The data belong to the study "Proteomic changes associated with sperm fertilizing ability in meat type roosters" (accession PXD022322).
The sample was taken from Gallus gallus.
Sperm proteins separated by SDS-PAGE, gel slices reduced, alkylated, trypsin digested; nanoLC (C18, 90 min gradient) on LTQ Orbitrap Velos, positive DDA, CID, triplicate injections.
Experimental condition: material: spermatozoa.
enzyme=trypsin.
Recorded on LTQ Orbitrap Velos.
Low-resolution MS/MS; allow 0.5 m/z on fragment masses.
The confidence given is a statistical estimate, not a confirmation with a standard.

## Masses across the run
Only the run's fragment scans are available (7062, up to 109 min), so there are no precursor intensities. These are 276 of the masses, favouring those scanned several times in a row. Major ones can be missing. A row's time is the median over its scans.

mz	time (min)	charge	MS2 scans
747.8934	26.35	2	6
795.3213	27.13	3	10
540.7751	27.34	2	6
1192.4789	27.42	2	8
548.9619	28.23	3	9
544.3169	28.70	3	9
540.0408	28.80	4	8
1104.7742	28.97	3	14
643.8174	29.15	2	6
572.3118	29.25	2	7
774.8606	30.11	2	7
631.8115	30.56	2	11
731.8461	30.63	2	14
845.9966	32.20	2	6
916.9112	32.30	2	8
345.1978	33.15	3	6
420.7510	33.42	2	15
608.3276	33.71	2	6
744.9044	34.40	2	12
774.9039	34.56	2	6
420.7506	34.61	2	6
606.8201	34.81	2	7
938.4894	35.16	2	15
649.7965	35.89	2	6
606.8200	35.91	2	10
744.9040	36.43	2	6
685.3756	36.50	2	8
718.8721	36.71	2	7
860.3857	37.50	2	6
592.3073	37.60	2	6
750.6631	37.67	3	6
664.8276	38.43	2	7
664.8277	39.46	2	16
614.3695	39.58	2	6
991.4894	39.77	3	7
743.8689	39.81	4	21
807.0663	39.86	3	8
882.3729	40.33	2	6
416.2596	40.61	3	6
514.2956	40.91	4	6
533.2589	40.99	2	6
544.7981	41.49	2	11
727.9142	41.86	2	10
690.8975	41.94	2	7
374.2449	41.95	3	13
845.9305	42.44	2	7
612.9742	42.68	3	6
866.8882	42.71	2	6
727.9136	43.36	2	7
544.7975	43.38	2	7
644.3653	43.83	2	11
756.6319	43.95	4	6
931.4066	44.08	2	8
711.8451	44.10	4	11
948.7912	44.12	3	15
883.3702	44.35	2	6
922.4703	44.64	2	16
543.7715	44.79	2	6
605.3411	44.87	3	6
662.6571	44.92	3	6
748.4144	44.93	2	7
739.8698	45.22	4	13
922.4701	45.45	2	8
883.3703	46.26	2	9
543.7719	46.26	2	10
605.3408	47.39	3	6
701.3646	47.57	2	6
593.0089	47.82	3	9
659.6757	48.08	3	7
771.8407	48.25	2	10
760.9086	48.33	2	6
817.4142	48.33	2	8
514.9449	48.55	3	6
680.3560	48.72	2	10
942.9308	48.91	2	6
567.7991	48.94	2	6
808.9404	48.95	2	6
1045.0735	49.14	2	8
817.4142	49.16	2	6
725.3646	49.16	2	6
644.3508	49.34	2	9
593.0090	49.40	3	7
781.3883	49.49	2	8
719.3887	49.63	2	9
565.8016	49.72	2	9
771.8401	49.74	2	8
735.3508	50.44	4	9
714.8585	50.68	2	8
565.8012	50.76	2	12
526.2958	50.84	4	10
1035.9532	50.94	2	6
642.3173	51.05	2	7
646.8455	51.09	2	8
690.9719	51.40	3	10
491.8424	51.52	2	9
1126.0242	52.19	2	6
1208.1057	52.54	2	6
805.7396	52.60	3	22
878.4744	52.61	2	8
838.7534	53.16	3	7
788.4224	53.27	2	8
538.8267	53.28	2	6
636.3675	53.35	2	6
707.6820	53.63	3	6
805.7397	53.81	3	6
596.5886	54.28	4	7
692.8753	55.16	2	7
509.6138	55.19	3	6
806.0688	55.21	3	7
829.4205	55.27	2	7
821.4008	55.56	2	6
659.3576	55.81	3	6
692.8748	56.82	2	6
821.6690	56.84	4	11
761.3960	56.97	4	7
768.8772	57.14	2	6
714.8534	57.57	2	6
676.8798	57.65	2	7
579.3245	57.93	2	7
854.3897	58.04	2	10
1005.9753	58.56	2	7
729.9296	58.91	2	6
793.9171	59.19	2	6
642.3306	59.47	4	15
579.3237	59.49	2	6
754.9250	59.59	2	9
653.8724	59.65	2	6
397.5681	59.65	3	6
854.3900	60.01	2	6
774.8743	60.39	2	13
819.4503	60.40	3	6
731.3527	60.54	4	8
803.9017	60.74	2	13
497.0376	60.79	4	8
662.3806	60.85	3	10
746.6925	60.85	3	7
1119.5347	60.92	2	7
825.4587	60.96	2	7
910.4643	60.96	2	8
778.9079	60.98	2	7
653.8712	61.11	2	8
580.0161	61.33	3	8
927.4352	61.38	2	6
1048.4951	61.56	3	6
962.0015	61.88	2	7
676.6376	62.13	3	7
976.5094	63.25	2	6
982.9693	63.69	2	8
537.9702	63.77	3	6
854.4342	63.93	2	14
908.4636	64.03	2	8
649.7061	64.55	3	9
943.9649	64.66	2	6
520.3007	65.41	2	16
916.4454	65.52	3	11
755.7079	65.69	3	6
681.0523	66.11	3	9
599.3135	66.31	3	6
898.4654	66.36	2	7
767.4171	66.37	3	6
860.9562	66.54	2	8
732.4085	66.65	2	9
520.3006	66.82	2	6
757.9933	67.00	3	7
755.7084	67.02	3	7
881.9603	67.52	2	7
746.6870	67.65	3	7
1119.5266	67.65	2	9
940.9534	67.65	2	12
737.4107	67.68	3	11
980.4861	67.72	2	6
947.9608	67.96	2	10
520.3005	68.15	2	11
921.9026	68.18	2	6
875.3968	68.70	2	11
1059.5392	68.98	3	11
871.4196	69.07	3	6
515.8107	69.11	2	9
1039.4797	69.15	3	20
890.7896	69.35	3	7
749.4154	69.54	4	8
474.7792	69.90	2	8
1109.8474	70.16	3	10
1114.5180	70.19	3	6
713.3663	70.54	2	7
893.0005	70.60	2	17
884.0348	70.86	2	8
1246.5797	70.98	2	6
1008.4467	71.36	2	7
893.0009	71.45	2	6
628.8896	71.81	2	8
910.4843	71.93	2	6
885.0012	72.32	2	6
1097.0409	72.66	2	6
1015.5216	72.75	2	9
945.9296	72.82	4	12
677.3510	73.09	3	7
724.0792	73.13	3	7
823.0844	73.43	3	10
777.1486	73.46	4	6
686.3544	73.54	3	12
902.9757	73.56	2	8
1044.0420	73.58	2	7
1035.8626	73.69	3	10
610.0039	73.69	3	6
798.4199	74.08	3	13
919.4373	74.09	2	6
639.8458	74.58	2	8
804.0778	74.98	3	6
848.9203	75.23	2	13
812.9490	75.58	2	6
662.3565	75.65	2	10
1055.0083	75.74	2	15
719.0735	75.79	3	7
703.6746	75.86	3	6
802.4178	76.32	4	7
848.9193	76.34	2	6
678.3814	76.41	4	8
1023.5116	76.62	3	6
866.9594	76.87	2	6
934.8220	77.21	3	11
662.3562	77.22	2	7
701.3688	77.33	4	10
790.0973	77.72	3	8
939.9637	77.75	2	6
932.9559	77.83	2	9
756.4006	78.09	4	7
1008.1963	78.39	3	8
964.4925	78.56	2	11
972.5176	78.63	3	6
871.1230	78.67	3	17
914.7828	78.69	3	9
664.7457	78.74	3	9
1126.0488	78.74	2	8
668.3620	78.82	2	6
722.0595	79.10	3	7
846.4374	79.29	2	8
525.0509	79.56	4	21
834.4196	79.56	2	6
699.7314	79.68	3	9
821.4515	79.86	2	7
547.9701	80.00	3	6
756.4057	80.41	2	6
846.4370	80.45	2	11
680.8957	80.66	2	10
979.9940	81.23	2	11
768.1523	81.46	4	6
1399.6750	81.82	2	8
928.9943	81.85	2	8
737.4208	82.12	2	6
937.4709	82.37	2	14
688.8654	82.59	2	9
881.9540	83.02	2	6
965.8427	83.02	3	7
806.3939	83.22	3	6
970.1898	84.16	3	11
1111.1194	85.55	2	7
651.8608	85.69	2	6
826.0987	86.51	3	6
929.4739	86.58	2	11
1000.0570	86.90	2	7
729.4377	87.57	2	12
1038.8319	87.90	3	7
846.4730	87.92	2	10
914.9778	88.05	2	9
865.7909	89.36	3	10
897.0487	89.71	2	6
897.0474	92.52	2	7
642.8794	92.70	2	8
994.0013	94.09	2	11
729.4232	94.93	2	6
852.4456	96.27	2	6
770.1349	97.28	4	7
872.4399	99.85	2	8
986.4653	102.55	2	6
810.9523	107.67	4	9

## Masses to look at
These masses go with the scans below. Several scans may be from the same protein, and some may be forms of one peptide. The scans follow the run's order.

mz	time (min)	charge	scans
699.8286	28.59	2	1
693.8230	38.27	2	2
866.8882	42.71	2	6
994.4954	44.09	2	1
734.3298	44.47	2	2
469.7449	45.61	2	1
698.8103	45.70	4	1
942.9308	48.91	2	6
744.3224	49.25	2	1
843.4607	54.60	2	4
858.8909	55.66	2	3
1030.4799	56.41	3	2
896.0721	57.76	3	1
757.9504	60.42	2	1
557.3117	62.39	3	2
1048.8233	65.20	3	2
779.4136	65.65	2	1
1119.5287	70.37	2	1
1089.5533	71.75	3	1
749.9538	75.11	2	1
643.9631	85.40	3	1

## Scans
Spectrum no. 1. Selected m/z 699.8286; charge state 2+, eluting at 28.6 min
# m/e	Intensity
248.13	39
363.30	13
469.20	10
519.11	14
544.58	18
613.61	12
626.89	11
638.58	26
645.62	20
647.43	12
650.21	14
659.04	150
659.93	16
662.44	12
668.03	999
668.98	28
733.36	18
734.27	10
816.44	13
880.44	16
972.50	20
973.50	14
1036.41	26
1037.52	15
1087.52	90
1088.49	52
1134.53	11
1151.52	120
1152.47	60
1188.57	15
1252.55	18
Fragment assignments: y2 +TK 248.13, b6 733.36, b9 +M[Oxidation]GV 1036.41, b10 +D 1151.52, b11 +T 1252.55, b6 iso1 734.27, b9 iso1 1037.52, b10 iso1 1152.47
Best candidate: RPC[Carbamidomethyl]FTAM[Oxidation]GVDTK, probable, 90%

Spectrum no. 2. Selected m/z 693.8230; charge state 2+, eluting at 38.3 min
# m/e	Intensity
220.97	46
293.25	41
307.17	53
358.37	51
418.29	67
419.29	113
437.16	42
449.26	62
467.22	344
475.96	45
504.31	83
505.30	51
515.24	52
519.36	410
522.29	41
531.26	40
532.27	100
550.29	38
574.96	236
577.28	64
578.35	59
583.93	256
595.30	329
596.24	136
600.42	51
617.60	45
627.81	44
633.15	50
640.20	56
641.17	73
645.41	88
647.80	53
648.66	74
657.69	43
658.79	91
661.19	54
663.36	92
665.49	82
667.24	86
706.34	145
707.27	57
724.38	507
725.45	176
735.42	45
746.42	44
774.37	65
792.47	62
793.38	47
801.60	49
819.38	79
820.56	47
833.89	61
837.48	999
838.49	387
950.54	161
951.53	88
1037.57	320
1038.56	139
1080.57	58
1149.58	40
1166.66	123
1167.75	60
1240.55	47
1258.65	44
Fragment assignments: y2 +C[Carbamidomethyl]K 307.17, y3 +C[Carbamidomethyl] 467.22, y4 +K 595.30, y5 +E 724.38, y6 +L 837.48, y7 +L 950.54, y7++ 475.96, y8 +S 1037.57, y8++ 519.36, y9 +E 1166.66, y9++ 583.93, y10++ +Y 665.49, b4 437.16, b5 +L 550.29, b6 +L 663.36, b7 +E 792.47, b9 +KC[Carbamidomethyl] 1080.57, b10 +C[Carbamidomethyl] 1240.55, y3-H2O 449.26, y4-H2O 577.28, y5-H2O 706.34, y6-H2O 819.38, y9-NH3 1149.58, y9-H2O++ 574.96, b5-H2O 532.27, b6-H2O 645.41, b7-H2O 774.37, a5 522.29, b4-H2O or y6++ 419.29, y4 iso1 596.24, y5 iso1 725.45, y6-H2O iso1 820.56, y6 iso1 838.49, y7 iso1 951.53, y8 iso1 1038.56, y9 iso1 1167.75
Best candidate: GYESLLEKC[Carbamidomethyl]C[Carbamidomethyl]K, secure, 99%

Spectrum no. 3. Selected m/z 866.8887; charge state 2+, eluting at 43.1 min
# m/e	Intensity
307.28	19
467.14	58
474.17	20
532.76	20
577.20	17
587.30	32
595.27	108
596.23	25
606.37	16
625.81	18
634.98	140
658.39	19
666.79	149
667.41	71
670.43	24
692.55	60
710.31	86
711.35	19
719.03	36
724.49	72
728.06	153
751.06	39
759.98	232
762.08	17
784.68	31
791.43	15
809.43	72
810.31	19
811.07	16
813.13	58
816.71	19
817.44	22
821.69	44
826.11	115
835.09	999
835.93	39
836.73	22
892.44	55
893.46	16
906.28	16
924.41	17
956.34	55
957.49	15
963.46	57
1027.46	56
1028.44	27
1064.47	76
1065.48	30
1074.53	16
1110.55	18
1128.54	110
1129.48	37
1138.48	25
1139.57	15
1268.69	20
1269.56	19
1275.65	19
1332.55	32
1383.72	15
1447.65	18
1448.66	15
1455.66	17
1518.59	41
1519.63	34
Fragment assignments: y3 +C[Carbamidomethyl]C[Carbamidomethyl]K 467.14, y4 +K 595.27, y5 +D 710.31, y6 +V 809.43, y7 +M[Oxidation] 956.34, y8 +A 1027.46, y9 +T 1128.54, y11 +GF 1332.55, y11++ 666.79, y12++ +D 724.49, y13 +A 1518.59, y13++ 759.98, b9 924.41, b11 +VD 1138.48, b6-H2O 587.30, y4 iso1 596.23, y5 iso1 711.35, y6 iso1 810.31, y7 iso1 957.49, y8 iso1 1028.44, y9 iso1 1129.48, b11 iso1 1139.57, y13 iso1 1519.63
Best candidate: TIADGFTAM[Oxidation]VDKC[Carbamidomethyl]C[Carbamidomethyl]K, secure, 99%

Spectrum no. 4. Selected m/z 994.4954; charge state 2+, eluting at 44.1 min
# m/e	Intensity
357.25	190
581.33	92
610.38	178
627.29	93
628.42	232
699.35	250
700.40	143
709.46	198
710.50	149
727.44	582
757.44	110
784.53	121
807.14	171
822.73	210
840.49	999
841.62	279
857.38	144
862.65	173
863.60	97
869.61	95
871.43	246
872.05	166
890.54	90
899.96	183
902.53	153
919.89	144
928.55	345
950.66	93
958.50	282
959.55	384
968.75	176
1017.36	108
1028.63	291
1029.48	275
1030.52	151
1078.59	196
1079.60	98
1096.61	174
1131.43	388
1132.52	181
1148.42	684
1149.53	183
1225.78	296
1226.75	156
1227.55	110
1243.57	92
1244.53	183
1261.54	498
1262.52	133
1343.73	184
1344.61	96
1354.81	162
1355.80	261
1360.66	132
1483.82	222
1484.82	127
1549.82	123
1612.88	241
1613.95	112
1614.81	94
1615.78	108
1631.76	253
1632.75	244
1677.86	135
Fragment assignments: y10 1148.42, y11 +I 1261.54, y12 +V 1360.66, y15 +GTL 1631.76, b3 +KLD 357.25, b6 +GTL 628.42, b7 +V 727.44, b8 +I 840.49, b9 +K 968.75, b10 +Q 1096.61, b11 +E 1225.78, b12 +E 1354.81, b13 +E 1483.82, b14 +E 1612.88, b15++ +E 871.43, b16++ +G 899.96, b17++ +G 928.55, y10-NH3 1131.43, y11-H2O 1243.57, y11-NH3 1244.53, b6-H2O 610.38, b7-H2O 709.46, b9-H2O 950.66, b10-H2O 1078.59, b8 iso1 841.62, b10-H2O iso1 1079.60, y10-NH3 iso1 1132.52, y10 iso1 1149.53, b11 iso1 1226.75, y11 iso1 1262.52, b13 iso1 1484.82, b14 iso1 1613.95, y15 iso1 1632.75
Best candidate: KLDGTLVIKQEEEEEGGN, secure, 99%

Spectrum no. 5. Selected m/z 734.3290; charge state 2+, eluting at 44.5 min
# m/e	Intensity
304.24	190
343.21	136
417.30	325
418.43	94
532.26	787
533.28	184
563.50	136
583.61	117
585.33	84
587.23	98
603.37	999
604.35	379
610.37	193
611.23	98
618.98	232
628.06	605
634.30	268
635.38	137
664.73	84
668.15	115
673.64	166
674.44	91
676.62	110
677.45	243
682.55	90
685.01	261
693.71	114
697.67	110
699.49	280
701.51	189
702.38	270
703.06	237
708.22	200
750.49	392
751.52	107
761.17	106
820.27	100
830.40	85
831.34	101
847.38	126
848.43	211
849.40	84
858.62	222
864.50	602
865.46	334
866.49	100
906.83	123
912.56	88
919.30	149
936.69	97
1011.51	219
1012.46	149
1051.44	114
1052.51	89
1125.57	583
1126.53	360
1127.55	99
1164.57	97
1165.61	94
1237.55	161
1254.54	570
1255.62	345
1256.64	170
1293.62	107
Fragment assignments: y2 +ER 304.24, y3 +I 417.30, y4 +D 532.26, y5 +A 603.37, y6 +F 750.49, y7 +N 864.50, y8 +M[Oxidation] 1011.51, y9 +N 1125.57, y9++ 563.50, y10 +E 1254.54, y10++ 628.06, y11++ +V 677.45, b3 +NVE 343.21, b9 1051.44, b10 +I 1164.57, b11 +E 1293.62, y5-H2O 585.33, y10-NH3 1237.55, b5-NH3 587.23, b7-H2O 847.38, b7-NH3 848.43, y3 iso1 418.43, y4 iso1 533.28, y6 iso1 751.52, b7-NH3 iso1 849.40, y8 iso1 1012.46, b9 iso1 1052.51, y9 iso1 1126.53, y10 iso1 1255.62
Best candidate: NVENM[Oxidation]NFADIER, secure, 99%

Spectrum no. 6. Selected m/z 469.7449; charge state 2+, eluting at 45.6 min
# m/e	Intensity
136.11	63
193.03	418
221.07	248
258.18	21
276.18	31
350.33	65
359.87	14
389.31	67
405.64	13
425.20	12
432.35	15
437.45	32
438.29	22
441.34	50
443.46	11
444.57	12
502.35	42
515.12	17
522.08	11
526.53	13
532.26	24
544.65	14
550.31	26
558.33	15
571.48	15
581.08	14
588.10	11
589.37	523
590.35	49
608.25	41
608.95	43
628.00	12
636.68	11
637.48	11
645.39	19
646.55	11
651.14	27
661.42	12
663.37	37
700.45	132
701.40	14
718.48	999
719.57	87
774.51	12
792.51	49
Relative to scan 2, the neutral mass is about 448.16 Da lighter. The peaks in common include scan 2's b5, b6 and b7. Moved by the same mass: scan 2's y5 to 276.18 (y2 here), y6 to 389.31 (y3 here), y7 to 502.35 (y4 here), y8 to 589.37 (y5 here), y9 to 718.48 (y6 here).
Fragment assignments: y2 +EK 276.18, y3 +L 389.31, y4 +L 502.35, y5 +S 589.37, y6 +E 718.48, y7++ +Y 441.34, b2 +GY 221.07, b3 +E 350.33, b5 +SL 550.31, b6 +L 663.37, b7 +E 792.51, y2-H2O 258.18, y6-H2O 700.45, b5-H2O 532.26, a2 193.03, imm(Y) 136.11, y5 iso1 590.35, y6 iso1 719.57
Best candidate: GYESLLEK, secure, 99%

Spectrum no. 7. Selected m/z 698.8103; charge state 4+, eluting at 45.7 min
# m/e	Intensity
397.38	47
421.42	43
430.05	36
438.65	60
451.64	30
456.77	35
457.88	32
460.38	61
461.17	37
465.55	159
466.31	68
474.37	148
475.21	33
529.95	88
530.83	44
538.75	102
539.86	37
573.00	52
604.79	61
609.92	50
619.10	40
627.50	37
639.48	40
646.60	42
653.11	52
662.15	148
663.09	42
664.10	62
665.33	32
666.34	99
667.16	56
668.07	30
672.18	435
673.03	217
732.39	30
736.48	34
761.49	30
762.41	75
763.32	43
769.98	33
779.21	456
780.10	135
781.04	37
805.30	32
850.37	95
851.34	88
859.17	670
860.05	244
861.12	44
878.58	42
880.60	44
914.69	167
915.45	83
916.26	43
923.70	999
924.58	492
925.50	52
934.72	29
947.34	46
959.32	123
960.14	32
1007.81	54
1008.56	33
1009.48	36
Fragment assignments: y3 +HIK 397.38, y5 +NQ 639.48, y7 +QL 880.60, y8 +E 1009.48, y11++ +NAQ 662.15, y12+++ +A 465.55, y14++ +C[Carbamidomethyl]Y 859.17, y15++ +E 923.70, y16++ +A 959.32, y17+++ +P 672.18, b8 947.34, b8++ 474.37, b9++ +E 538.75, y15-H2O++ 914.69, b6 or y13++ 779.21, y14-NH3++ or y14-H2O++ 850.37
Best candidate: C[Carbamidomethyl]C[Carbamidomethyl]KTDNPAEC[Carbamidomethyl]YANAQEQLNQHIK, secure, 99%

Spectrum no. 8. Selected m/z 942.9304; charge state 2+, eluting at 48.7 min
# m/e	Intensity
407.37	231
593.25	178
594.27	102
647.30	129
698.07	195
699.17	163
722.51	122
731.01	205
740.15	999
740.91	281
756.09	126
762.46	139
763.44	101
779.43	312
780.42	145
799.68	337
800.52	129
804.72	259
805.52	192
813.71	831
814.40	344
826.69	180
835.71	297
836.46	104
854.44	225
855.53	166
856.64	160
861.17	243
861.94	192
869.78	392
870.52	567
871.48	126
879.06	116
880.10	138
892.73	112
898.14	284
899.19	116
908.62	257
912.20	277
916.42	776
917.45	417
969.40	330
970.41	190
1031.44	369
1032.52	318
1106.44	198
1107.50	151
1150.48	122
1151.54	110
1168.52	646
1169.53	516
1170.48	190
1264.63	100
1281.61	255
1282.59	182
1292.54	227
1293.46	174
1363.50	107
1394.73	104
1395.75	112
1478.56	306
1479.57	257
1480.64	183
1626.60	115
Fragment assignments: y3 +FLK 407.37, y5 +AD 593.25, y7 +GE 779.43, y8 +H 916.42, y9 +D 1031.44, y10 +H 1168.52, y11 +L 1281.61, y12 +L 1394.73, y12++ 698.07, b7 854.44, b8 +D 969.40, b9 +H 1106.44, b11 +GE 1292.54, b12 +A 1363.50, b13 +D 1478.56, b15++ +FL 869.78, y10-H2O 1150.48, y7 iso1 780.42, y8 iso1 917.45, b8 iso1 970.41, b9 iso1 1107.50, y10 iso1 1169.53, y11 iso1 1282.59, b11 iso1 1293.46, y12 iso1 1395.75, b13 iso1 1479.57
Best candidate: TNC[Carbamidomethyl]DLLHDHGEADFLK, secure, 99%

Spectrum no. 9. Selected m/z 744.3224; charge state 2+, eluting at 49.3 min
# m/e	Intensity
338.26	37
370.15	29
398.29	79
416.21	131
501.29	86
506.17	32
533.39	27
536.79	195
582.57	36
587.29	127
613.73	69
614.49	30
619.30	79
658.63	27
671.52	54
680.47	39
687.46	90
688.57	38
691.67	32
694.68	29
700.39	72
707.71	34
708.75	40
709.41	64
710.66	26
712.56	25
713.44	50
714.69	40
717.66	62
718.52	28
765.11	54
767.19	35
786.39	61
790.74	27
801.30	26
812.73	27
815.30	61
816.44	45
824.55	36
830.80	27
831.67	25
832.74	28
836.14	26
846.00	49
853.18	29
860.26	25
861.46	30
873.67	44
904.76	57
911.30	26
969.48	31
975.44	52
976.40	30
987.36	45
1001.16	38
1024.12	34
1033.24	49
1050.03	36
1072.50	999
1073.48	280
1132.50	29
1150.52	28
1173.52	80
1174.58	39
Fragment assignments: y2 +YR 338.26, y3 +Y 501.29, y4 +W 687.46, y6 +C[Carbamidomethyl]Q 975.44, y7 +P 1072.50, y7++ 536.79, y8 +T 1173.52, y8++ 587.29, b5 416.21, b8 +PC[Carbamidomethyl]Q 801.30, b9 +W 987.36, b10 +Y 1150.52, b5-H2O 398.29, b9-H2O 969.48, b10-H2O 1132.50, y4 iso1 688.57, y6 iso1 976.40, y7 iso1 1073.48, y8 iso1 1174.58
Best candidate: GADATPC[Carbamidomethyl]QWYYR, secure, 99%

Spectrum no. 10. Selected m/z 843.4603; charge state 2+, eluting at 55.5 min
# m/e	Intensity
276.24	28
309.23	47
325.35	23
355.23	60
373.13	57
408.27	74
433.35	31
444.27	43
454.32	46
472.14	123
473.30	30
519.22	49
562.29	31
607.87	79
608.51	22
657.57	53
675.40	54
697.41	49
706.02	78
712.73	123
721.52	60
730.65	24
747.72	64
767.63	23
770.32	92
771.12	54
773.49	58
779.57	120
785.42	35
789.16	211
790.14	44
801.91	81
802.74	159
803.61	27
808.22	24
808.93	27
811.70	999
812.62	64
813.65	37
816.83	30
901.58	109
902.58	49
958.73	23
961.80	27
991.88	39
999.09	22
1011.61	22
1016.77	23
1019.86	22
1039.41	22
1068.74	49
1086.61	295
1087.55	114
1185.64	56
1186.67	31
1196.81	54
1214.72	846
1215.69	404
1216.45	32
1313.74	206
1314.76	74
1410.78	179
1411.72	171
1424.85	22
Fragment assignments: y4 433.35, y5 +E 562.29, y6 +L 675.40, y8 +LL 901.58, y11 +PTD 1214.72, y11++ 607.87, y12 +V 1313.74, y13++ +Q 721.52, b3 +M[Oxidation]PQ 373.13, b4 +V 472.14, b7 +PTD 785.42, b9 +LL 1011.61, b13 1411.72, y13-NH3 1424.85, b3-H2O 355.23, b4-H2O 454.32, a4 444.27, b14++ or y14++ 770.32, b4 iso1 473.30, y8 iso1 902.58, y11 iso1 1215.69, y12 iso1 1314.76
Best candidate: M[Oxidation]PQVPTDLLLETGKK, secure, 99%

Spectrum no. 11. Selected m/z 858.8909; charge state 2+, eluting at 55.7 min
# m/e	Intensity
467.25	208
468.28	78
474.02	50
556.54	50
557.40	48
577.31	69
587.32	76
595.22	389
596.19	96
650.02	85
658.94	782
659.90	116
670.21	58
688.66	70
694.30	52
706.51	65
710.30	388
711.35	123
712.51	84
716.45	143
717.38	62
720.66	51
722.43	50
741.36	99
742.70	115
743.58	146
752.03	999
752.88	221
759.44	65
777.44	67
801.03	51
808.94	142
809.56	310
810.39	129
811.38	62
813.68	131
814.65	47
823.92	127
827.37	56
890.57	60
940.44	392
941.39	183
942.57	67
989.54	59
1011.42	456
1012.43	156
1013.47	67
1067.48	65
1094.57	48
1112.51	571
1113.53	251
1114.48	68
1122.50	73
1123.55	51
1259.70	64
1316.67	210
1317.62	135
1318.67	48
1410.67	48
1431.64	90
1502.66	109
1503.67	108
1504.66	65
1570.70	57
Compared with scan 3, this peptide measures about 16.00 Da lighter. The peaks in common include scan 3's y3, y4, y5 and y6. Moved by the same mass: that scan's b11 to 1122.50, y7 to 940.44, y8 to 1011.42, y9 to 1112.51, y11 to 1316.67.
Fragment assignments: y3 +C[Carbamidomethyl]C[Carbamidomethyl]K 467.25, y4 +K 595.22, y5 +D 710.30, y6 +V 809.56, y7 +M 940.44, y8 +A 1011.42, y9 +T 1112.51, y10 +F 1259.70, y11 +G 1316.67, y11++ 658.94, y12 +D 1431.64, y12++ 716.45, y13 +A 1502.66, y13++ 752.03, b8 777.44, b11 +MVD 1122.50, b13 +KC[Carbamidomethyl] 1410.67, b14 +C[Carbamidomethyl] 1570.70, y11-H2O++ 650.02, b6-H2O 587.32, b8-H2O 759.44, b10-H2O 989.54, y3 iso1 468.28, y4 iso1 596.19, y5 iso1 711.35, y6 iso1 810.39, y7 iso1 941.39, y8 iso1 1012.43, y9 iso1 1113.53, b11 iso1 1123.55, y11 iso1 1317.62, y13 iso1 1503.67
Best candidate: TIADGFTAMVDKC[Carbamidomethyl]C[Carbamidomethyl]K, secure, 99%

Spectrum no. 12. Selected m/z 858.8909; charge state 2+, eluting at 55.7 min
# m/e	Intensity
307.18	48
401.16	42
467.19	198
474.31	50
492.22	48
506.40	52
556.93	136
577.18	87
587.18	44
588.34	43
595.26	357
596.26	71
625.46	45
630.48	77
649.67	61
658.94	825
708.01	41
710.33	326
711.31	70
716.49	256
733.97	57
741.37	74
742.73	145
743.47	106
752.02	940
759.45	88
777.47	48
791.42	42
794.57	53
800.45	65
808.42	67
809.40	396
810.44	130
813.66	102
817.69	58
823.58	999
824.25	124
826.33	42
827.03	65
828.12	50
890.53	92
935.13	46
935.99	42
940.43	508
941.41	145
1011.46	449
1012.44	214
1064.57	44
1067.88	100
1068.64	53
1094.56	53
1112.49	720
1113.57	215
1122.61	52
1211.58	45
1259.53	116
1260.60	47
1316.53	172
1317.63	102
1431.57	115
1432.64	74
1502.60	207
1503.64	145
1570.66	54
Same precursor as scan 11 and at about the same time. Shared peaks include that scan's y9, y10, y11, y11++, y12, y12++, y13 and y13++.
Fragment assignments: y2 +C[Carbamidomethyl]K 307.18, y3 +C[Carbamidomethyl] 467.19, y4 +K 595.26, y5 +D 710.33, y6 +V 809.40, y7 +M 940.43, y8 +A 1011.46, y8++ 506.40, y9 +T 1112.49, y9++ 556.93, y10 +F 1259.53, y10++ 630.48, y11 +G 1316.53, y11++ 658.94, y12 +D 1431.57, y12++ 716.49, y13 +A 1502.60, y13++ 752.02, y14++ +I 808.42, b4 401.16, b8 777.47, b11 +MVD 1122.61, b14 +KC[Carbamidomethyl]C[Carbamidomethyl] 1570.66, y6-H2O 791.42, y13-H2O++ 742.73, b6-H2O 587.18, b8-H2O 759.45, b9-H2O 890.53, y4-H2O or a6 577.18, y4 iso1 596.26, y5 iso1 711.31, y6 iso1 810.44, y7 iso1 941.41, y8 iso1 1012.44, y9 iso1 1113.57, y10 iso1 1260.60, y11 iso1 1317.63, y12 iso1 1432.64, y13 iso1 1503.64
Best candidate: TIADGFTAMVDKC[Carbamidomethyl]C[Carbamidomethyl]K, secure, 99%

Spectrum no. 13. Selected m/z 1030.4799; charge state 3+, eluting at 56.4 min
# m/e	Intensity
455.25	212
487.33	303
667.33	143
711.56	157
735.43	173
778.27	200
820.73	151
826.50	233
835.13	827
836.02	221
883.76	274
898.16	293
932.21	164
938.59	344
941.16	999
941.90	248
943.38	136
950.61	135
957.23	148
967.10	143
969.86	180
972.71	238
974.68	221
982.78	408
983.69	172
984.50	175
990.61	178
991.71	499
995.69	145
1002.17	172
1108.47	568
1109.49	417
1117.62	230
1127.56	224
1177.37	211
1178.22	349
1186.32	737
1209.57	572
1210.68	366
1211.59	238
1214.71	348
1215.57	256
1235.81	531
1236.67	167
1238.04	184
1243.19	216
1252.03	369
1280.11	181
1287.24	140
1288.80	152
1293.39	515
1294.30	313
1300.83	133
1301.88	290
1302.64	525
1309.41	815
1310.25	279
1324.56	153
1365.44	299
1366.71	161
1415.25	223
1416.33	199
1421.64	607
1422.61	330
Fragment assignments: y4 487.33, y6 +FT 735.43, y9 +PFE 1108.47, y10 +T 1209.57, y11 +D 1324.56, y12 +P 1421.64, y12++ 711.56, y16++ 938.59, y19++ +RDS 1117.62, y20++ +H 1186.32, y21++ +V 1235.81, y22++ +F 1309.41, b11 1127.56, b12 +S 1214.71, b15++ +PEN 778.27, b16++ +N 835.13, b17++ +P 883.76, b18++ +D 941.16, b19++ +T 991.71, b22++ +PFE 1178.22, b23++ +F 1252.03, b26++ +TPE 1415.25, b6-H2O 455.25, a10 984.50, y9 iso1 1109.49, y10 iso1 1210.68, b12 iso1 1215.57, y12 iso1 1422.61
Best candidate: SSGGALFVHRDSPENNPDTPFEFTPENK, secure, 99%

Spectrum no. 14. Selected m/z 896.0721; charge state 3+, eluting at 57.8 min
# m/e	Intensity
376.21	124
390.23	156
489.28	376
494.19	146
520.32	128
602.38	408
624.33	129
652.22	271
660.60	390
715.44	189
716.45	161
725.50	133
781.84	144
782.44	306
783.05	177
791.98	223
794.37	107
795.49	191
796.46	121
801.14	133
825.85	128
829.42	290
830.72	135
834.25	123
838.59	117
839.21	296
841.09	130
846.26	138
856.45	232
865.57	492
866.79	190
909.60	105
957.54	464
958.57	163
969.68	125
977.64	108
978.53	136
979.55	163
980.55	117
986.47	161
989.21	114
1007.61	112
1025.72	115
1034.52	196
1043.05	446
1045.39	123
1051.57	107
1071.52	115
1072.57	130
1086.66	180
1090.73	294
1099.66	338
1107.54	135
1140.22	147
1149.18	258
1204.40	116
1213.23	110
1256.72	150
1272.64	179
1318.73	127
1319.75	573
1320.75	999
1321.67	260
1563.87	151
Fragment assignments: y3 +QSR 390.23, y4 +V 489.28, y5 +I 602.38, y6 +L 715.44, y7 +N 829.42, y9 +GA 957.54, y10 +E 1086.66, y12 +GE 1272.64, y15++ +TC[Carbamidomethyl]F 841.09, b9 1107.54, b13++ 801.14, b14++ +E 865.57, b17++ +GAN 986.47, b18++ +L 1043.05, b19++ +I 1099.66, b20++ +V 1149.18, b21++ +Q 1213.23, b22++ +S 1256.72, b13-H2O++ 791.98, b14-H2O++ 856.45, b20-H2O++ 1140.22, y9 iso1 958.57
Best candidate: C[Carbamidomethyl]C[Carbamidomethyl]KQSDINTC[Carbamidomethyl]FGEEGANLIVQSR, secure, 99%

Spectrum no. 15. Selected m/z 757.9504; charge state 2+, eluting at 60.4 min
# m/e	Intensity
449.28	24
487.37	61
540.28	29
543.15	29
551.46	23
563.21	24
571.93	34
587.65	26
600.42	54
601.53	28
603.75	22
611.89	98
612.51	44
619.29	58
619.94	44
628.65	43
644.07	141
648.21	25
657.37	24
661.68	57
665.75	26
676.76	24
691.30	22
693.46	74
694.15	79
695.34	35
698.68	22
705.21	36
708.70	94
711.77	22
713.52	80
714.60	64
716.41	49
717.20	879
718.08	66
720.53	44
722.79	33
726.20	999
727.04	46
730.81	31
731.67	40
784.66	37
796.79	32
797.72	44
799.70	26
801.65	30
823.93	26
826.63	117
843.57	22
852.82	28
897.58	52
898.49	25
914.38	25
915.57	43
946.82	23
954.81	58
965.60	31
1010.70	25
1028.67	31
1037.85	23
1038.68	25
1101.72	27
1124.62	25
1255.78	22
Fragment assignments: y4 487.37, y5 +I 600.42, y6 +L 713.52, y7 +L 826.63, y8 +K 954.81, y9 +M[Oxidation] 1101.72, y11++ +GQ 644.07, b8 915.57, b9 +I 1028.67, b11 +NL 1255.78, b8-H2O 897.58, b9-H2O 1010.70, b10-H2O 1124.62, y5 iso1 601.53
Best candidate: EVGQM[Oxidation]KLLINLIK, secure, 99%

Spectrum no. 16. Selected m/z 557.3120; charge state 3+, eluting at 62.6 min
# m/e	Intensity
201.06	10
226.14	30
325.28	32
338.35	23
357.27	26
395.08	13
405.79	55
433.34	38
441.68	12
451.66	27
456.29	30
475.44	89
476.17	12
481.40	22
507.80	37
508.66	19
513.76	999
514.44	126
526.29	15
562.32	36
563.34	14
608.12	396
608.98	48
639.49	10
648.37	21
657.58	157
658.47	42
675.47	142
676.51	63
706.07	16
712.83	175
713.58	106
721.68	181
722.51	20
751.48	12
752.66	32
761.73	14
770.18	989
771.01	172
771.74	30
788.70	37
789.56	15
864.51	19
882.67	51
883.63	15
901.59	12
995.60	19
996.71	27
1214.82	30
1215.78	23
Relative to scan 10, this peptide measures about 15.99 Da lighter. The peaks in common include scan 10's y4, y5, y6, y8, y11, y11++ and y13++. Shifted by that mass: that scan's b3 to 357.27, b4 to 456.29, b9 to 995.60.
Fragment assignments: y4 433.34, y5 +E 562.32, y6 +L 675.47, y6++ 338.35, y7 +L 788.70, y8 +L 901.59, y8++ 451.66, y11 +PTD 1214.82, y11++ 608.12, y11+++ 405.79, y12++ +V 657.58, y13++ +Q 721.68, y13+++ 481.40, y14++ +P 770.18, y14+++ 513.76, b3 +MPQ 357.27, b4 +V 456.29, b8 882.67, b9 +L 995.60, y13-H2O+++ 475.44, y13-H2O++ or y13-NH3++ 712.83, y5 iso1 563.34, y6 iso1 676.51, y7 iso1 789.56, b8 iso1 883.63, y11 iso1 1215.78
Best candidate: MPQVPTDLLLETGKK, secure, 99%

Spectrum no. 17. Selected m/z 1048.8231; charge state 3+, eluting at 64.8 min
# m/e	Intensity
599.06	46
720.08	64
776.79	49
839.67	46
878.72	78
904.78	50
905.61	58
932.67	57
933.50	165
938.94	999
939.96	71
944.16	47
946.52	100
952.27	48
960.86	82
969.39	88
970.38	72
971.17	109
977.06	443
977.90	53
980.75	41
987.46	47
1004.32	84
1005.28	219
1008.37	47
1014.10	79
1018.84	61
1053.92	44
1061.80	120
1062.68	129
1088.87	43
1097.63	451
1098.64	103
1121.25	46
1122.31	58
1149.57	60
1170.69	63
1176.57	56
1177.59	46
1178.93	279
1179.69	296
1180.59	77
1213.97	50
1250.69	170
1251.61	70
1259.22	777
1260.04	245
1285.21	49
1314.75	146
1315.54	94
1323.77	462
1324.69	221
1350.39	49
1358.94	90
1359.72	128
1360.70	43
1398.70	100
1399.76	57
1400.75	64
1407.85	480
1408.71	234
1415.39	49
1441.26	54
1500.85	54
Fragment assignments: y8 946.52, y15++ 905.61, y16++ +Q 969.39, y18++ +NA 1061.80, y19++ +A 1097.63, y20++ +Y 1178.93, y21++ +C[Carbamidomethyl] 1259.22, y22++ +E 1323.77, y23++ +A 1358.94, y24++ +P 1407.85, y24+++ 938.94, y25+++ +N 977.06, b24++ 1400.75, y22-H2O++ 1314.75, y24-H2O++ 1398.70, b9-H2O 1004.32, y17++ or b9-NH3 1005.28
Best candidate: TDNPAEC[Carbamidomethyl]YANAQEQLN[Deamidated]QHIKETQDVVK, outside chance, 35%; or TDNPAEC[Carbamidomethyl]YANAQEQ[Deamidated]LNQHIKETQDVVK, outside chance, 30%; or TDNPAEC[Carbamidomethyl]YANAQ[Deamidated]EQLNQHIKETQDVVK, outside chance, 20%; or TDNPAEC[Carbamidomethyl]YAN[Deamidated]AQEQLNQHIKETQDVVK, outside chance, 5%
The site of the modification is ambiguous.

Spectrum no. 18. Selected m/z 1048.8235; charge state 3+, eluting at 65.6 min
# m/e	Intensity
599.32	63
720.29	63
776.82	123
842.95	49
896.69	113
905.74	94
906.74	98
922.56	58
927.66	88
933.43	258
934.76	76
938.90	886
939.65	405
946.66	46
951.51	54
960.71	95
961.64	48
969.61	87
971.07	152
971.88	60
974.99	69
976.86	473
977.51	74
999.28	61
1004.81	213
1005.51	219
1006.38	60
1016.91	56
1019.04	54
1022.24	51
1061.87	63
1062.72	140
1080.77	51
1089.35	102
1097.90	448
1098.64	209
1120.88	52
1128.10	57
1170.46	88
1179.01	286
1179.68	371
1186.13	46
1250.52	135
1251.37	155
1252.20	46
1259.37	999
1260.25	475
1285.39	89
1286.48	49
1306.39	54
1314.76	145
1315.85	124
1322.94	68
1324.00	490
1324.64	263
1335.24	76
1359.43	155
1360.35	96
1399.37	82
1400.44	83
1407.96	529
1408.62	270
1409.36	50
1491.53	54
Fragment assignments: y8 946.66, y11 +QHI 1324.64, y13++ +LN[Deamidated] 776.82, y15++ +EQ 905.74, y16++ +Q 969.61, y19++ +ANA 1097.90, y20++ +Y 1179.01, y21++ +C[Carbamidomethyl] 1259.37, y22++ +E 1324.00, y23++ +A 1359.43, y23+++ 906.74, y24++ +P 1407.96, y24+++ 938.90, y25+++ +N 976.86, b8 951.51, b9 +A 1022.24, b17++ 974.99, b24++ 1400.44, y15-H2O++ 896.69, y16-H2O++ 960.71, y22-H2O++ 1314.76, y17++ or b9-NH3 1005.51
Best candidate: TDNPAEC[Carbamidomethyl]YANAQEQLN[Deamidated]QHIKETQDVVK, uncertain, 55%; or TDNPAEC[Carbamidomethyl]YANAQEQ[Deamidated]LNQHIKETQDVVK, outside chance, 15%; or TDNPAEC[Carbamidomethyl]YANAQEQLNQ[Deamidated]HIKETQDVVK, outside chance, 5%; or TDNPAEC[Carbamidomethyl]YANAQEQLNQHIKETQ[Deamidated]DVVK, outside chance, 5%
The site of the modification is ambiguous.

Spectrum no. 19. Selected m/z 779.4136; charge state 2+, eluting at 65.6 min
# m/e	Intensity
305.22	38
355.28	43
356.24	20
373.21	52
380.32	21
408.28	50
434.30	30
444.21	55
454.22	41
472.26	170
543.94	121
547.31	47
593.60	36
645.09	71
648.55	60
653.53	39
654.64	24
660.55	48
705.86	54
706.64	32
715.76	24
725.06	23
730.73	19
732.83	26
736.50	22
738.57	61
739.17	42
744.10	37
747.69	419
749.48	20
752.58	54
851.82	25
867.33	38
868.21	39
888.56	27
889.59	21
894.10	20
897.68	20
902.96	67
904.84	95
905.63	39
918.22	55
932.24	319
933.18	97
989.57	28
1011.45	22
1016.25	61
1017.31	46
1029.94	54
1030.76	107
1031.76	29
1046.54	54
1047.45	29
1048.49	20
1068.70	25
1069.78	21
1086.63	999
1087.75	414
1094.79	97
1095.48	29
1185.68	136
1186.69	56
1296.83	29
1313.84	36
Against scan 10, the neutral mass is about 128.09 Da lighter. The peaks in common include that scan's b3, b4 and b9. Moved by the same mass, divided by the ion's charge: that scan's y4 to 305.22 (y3 here), y5 to 434.30 (y4 here), y6 to 547.31 (y5 here), y11 to 1086.63 (y10 here), y11++ to 543.94 (y10++ here).
Fragment assignments: y3 +TGK 305.22, y4 +E 434.30, y5 +L 547.31, y6 +L 660.55, y8 +DL 888.56, y9 +T 989.57, y10 +P 1086.63, y10++ 543.94, y11 +V 1185.68, y12 +Q 1313.84, b3 +M[Oxidation]PQ 373.21, b4 +V 472.26, b9 1011.45, y10-H2O 1068.70, y12-NH3 1296.83, b3-H2O 355.28, b4-H2O 454.22, a4 444.21, y10-H2O iso1 1069.78, y10 iso1 1087.75, y11 iso1 1186.69
Best candidate: M[Oxidation]PQVPTDLLLETGK, secure, 99%

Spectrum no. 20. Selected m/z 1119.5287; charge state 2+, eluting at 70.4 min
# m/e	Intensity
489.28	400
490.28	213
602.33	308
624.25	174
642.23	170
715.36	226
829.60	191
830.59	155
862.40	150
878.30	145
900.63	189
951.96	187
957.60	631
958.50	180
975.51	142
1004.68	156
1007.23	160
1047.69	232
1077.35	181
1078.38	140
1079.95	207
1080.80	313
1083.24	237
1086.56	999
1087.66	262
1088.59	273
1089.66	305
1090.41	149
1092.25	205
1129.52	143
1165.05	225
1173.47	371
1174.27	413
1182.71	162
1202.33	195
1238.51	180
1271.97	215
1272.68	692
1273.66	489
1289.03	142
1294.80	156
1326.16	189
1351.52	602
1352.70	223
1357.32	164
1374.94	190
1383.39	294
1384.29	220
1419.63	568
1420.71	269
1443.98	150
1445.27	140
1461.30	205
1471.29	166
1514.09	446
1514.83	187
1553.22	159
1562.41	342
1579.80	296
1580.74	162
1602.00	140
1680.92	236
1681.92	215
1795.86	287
Against scan 14, the neutral mass is about 448.15 Da lighter. The peaks in common include scan 14's y4, y5, y6, y7, y9, y10 and y12.
Fragment assignments: y4 489.28, y5 +I 602.33, y6 +L 715.36, y7 +N 829.60, y8 +A 900.63, y9 +G 957.60, y10 +E 1086.56, y12 +GE 1272.68, y13 +F 1419.63, y14 +C[Carbamidomethyl] 1579.80, y15 +T 1680.92, b6-NH3 642.23, y9 iso1 958.50, y10 iso1 1087.66, y12 iso1 1273.66, y13 iso1 1420.71, y14 iso1 1580.74, y15 iso1 1681.92
Best candidate: QSDINTC[Carbamidomethyl]FGEEGANLIVQSR, secure, 99%

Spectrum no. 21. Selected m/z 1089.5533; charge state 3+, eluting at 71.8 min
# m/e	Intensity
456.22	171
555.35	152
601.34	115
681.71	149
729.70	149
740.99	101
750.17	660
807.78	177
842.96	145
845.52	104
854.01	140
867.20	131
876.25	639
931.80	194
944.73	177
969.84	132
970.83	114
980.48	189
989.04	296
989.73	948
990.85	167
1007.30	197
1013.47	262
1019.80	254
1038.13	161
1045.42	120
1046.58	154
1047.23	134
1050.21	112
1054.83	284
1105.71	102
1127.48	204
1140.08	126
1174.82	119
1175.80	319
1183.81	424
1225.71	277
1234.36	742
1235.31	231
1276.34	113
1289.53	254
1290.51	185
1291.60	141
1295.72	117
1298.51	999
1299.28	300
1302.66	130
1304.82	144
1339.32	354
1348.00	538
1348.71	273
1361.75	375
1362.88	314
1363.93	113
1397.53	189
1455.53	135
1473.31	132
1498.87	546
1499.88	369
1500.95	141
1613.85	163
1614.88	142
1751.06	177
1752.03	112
Fragment assignments: y5 601.34, y6 +K 729.70, y8 +FL 989.73, y10 +AD 1175.80, y11 +E 1304.82, y12 +G 1361.75, y12++ 681.71, y13 +H 1498.87, y13++ 750.17, y14 +D 1613.85, y14++ 807.78, y15 +H 1751.06, y15++ 876.25, y17++ +LL 989.04, y20++ +NC[Carbamidomethyl]D 1183.81, y21++ +T 1234.36, y22++ +K 1298.51, y23++ +V 1348.00, y24++ +V 1397.53, y15-H2O++ 867.20, y20-H2O++ 1174.82, b4-H2O 456.22, b5-H2O 555.35, b16-H2O++ 944.73, b18++ or y18++ 1046.58, y8 iso1 990.85, y12 iso1 1362.88, y13 iso1 1499.88, y14 iso1 1614.88, y15 iso1 1752.03
Best candidate: ETQDVVKTNC[Carbamidomethyl]DLLHDHGEADFLKSILIR, secure, 99%

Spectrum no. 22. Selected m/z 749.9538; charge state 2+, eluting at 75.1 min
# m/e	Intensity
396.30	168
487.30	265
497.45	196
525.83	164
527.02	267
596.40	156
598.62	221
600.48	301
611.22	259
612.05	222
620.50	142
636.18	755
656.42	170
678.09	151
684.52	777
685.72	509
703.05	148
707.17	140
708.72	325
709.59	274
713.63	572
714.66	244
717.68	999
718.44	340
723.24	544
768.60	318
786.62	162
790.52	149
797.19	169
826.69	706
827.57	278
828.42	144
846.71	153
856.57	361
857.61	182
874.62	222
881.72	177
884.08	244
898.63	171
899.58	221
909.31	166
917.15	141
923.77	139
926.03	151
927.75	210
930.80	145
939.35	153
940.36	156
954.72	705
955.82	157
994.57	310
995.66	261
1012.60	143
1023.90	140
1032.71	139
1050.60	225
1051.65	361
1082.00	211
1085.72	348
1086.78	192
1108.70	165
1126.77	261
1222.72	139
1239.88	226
Relative to scan 15, the neutral mass is about 15.99 Da lighter. Recurring here: that scan's y4, y5, y6, y7 and y8. Shifted by that mass, divided by the ion's charge: that scan's b8 to 899.58, b9 to 1012.60, b11 to 1239.88, y9 to 1085.72, y11++ to 636.18.
Fragment assignments: y4 487.30, y5 +I 600.48, y6 +L 713.63, y7 +L 826.69, y8 +K 954.72, y9 +M 1085.72, y11++ +GQ 636.18, b7 786.62, b8 +L 899.58, b9 +I 1012.60, b10 +N 1126.77, b11 +L 1239.88, b4-H2O 396.30, b6-NH3 656.42, b9-H2O 994.57, b10-H2O 1108.70, b11-NH3 1222.72, y6 iso1 714.66, y7 iso1 827.57, y8 iso1 955.82, y9 iso1 1086.78
Best candidate: EVGQMKLLINLIK, secure, 99%

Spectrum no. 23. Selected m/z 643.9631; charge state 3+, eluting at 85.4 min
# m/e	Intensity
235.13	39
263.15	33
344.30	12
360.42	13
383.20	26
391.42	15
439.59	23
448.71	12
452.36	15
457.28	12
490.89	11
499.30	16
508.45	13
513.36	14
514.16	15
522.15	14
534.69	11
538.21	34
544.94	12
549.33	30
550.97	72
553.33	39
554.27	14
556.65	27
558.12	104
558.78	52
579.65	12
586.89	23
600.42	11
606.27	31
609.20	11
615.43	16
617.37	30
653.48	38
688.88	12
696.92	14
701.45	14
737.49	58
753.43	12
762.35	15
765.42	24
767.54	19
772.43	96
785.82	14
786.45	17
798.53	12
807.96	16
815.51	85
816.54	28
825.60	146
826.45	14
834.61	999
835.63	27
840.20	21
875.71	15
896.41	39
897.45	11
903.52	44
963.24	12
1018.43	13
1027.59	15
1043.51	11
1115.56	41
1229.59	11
Fragment assignments: y4 538.21, y6 +FS 772.43, y7 +M 903.52, y9 +PD 1115.56, y9++ 558.12, y10 +N 1229.59, y12++ +PF 737.49, y14++ +PP 834.61, b2 +YV 263.15, b7 815.51, b9 +PD 1027.59, b11++ +MF 653.48, y9-H2O++ 549.33, y14-H2O++ 825.60, a2 235.13, b7 iso1 816.54
Best candidate: YVPPPFNPDMFSFDEK, secure, 99%

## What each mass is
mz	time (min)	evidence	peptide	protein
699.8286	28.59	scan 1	RPC[Carbamidomethyl]FTAM[Oxidation]GVDTK	ALB
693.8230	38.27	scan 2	GYESLLEKC[Carbamidomethyl]C[Carbamidomethyl]K	ALB
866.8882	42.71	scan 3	TIADGFTAM[Oxidation]VDKC[Carbamidomethyl]C[Carbamidomethyl]K	ALB
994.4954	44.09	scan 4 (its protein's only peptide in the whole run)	KLDGTLVIKQEEEEEGGN	DNAL1 (rests on one peptide)
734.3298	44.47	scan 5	NVENM[Oxidation]NFADIER	DLST
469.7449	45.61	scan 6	GYESLLEK	ALB
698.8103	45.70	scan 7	C[Carbamidomethyl]C[Carbamidomethyl]KTDNPAEC[Carbamidomethyl]YANAQEQLNQHIK	ALB
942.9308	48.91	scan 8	TNC[Carbamidomethyl]DLLHDHGEADFLK	ALB
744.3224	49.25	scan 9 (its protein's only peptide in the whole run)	GADATPC[Carbamidomethyl]QWYYR	Cytochrome c oxidase subunit 6B1 (A0A8V0X6I3) (rests on one peptide)
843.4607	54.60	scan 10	M[Oxidation]PQVPTDLLLETGKK	ALB
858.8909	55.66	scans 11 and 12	TIADGFTAMVDKC[Carbamidomethyl]C[Carbamidomethyl]K	ALB
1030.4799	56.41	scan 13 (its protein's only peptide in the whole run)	SSGGALFVHRDSPENNPDTPFEFTPENK	NDUFV2 (rests on one peptide)
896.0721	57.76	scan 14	C[Carbamidomethyl]C[Carbamidomethyl]KQSDINTC[Carbamidomethyl]FGEEGANLIVQSR	ALB
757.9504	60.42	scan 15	EVGQM[Oxidation]KLLINLIK	ALB
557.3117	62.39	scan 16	MPQVPTDLLLETGKK	ALB
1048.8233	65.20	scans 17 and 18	TDNPAEC[Carbamidomethyl]YANAQEQLN[Deamidated]QHIKETQDVVK (site uncertain)	ALB
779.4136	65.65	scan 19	M[Oxidation]PQVPTDLLLETGK	ALB
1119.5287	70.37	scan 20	QSDINTC[Carbamidomethyl]FGEEGANLIVQSR	ALB
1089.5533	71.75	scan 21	ETQDVVKTNC[Carbamidomethyl]DLLHDHGEADFLKSILIR	ALB
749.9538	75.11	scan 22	EVGQMKLLINLIK	ALB
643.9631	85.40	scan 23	YVPPPFNPDMFSFDEK	ALB

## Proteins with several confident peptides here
- Scans 1, 2, 3, 6, 7, 8, 10, 11, 12, 14, 15, 16, 17, 18, 19, 20, 21, 22 and 23: 14 peptides of Albumin (ALB, P19121). These scans cover residues 380-438, 443-457, 513-540, 550-562 and 574-608 of its 615 residues.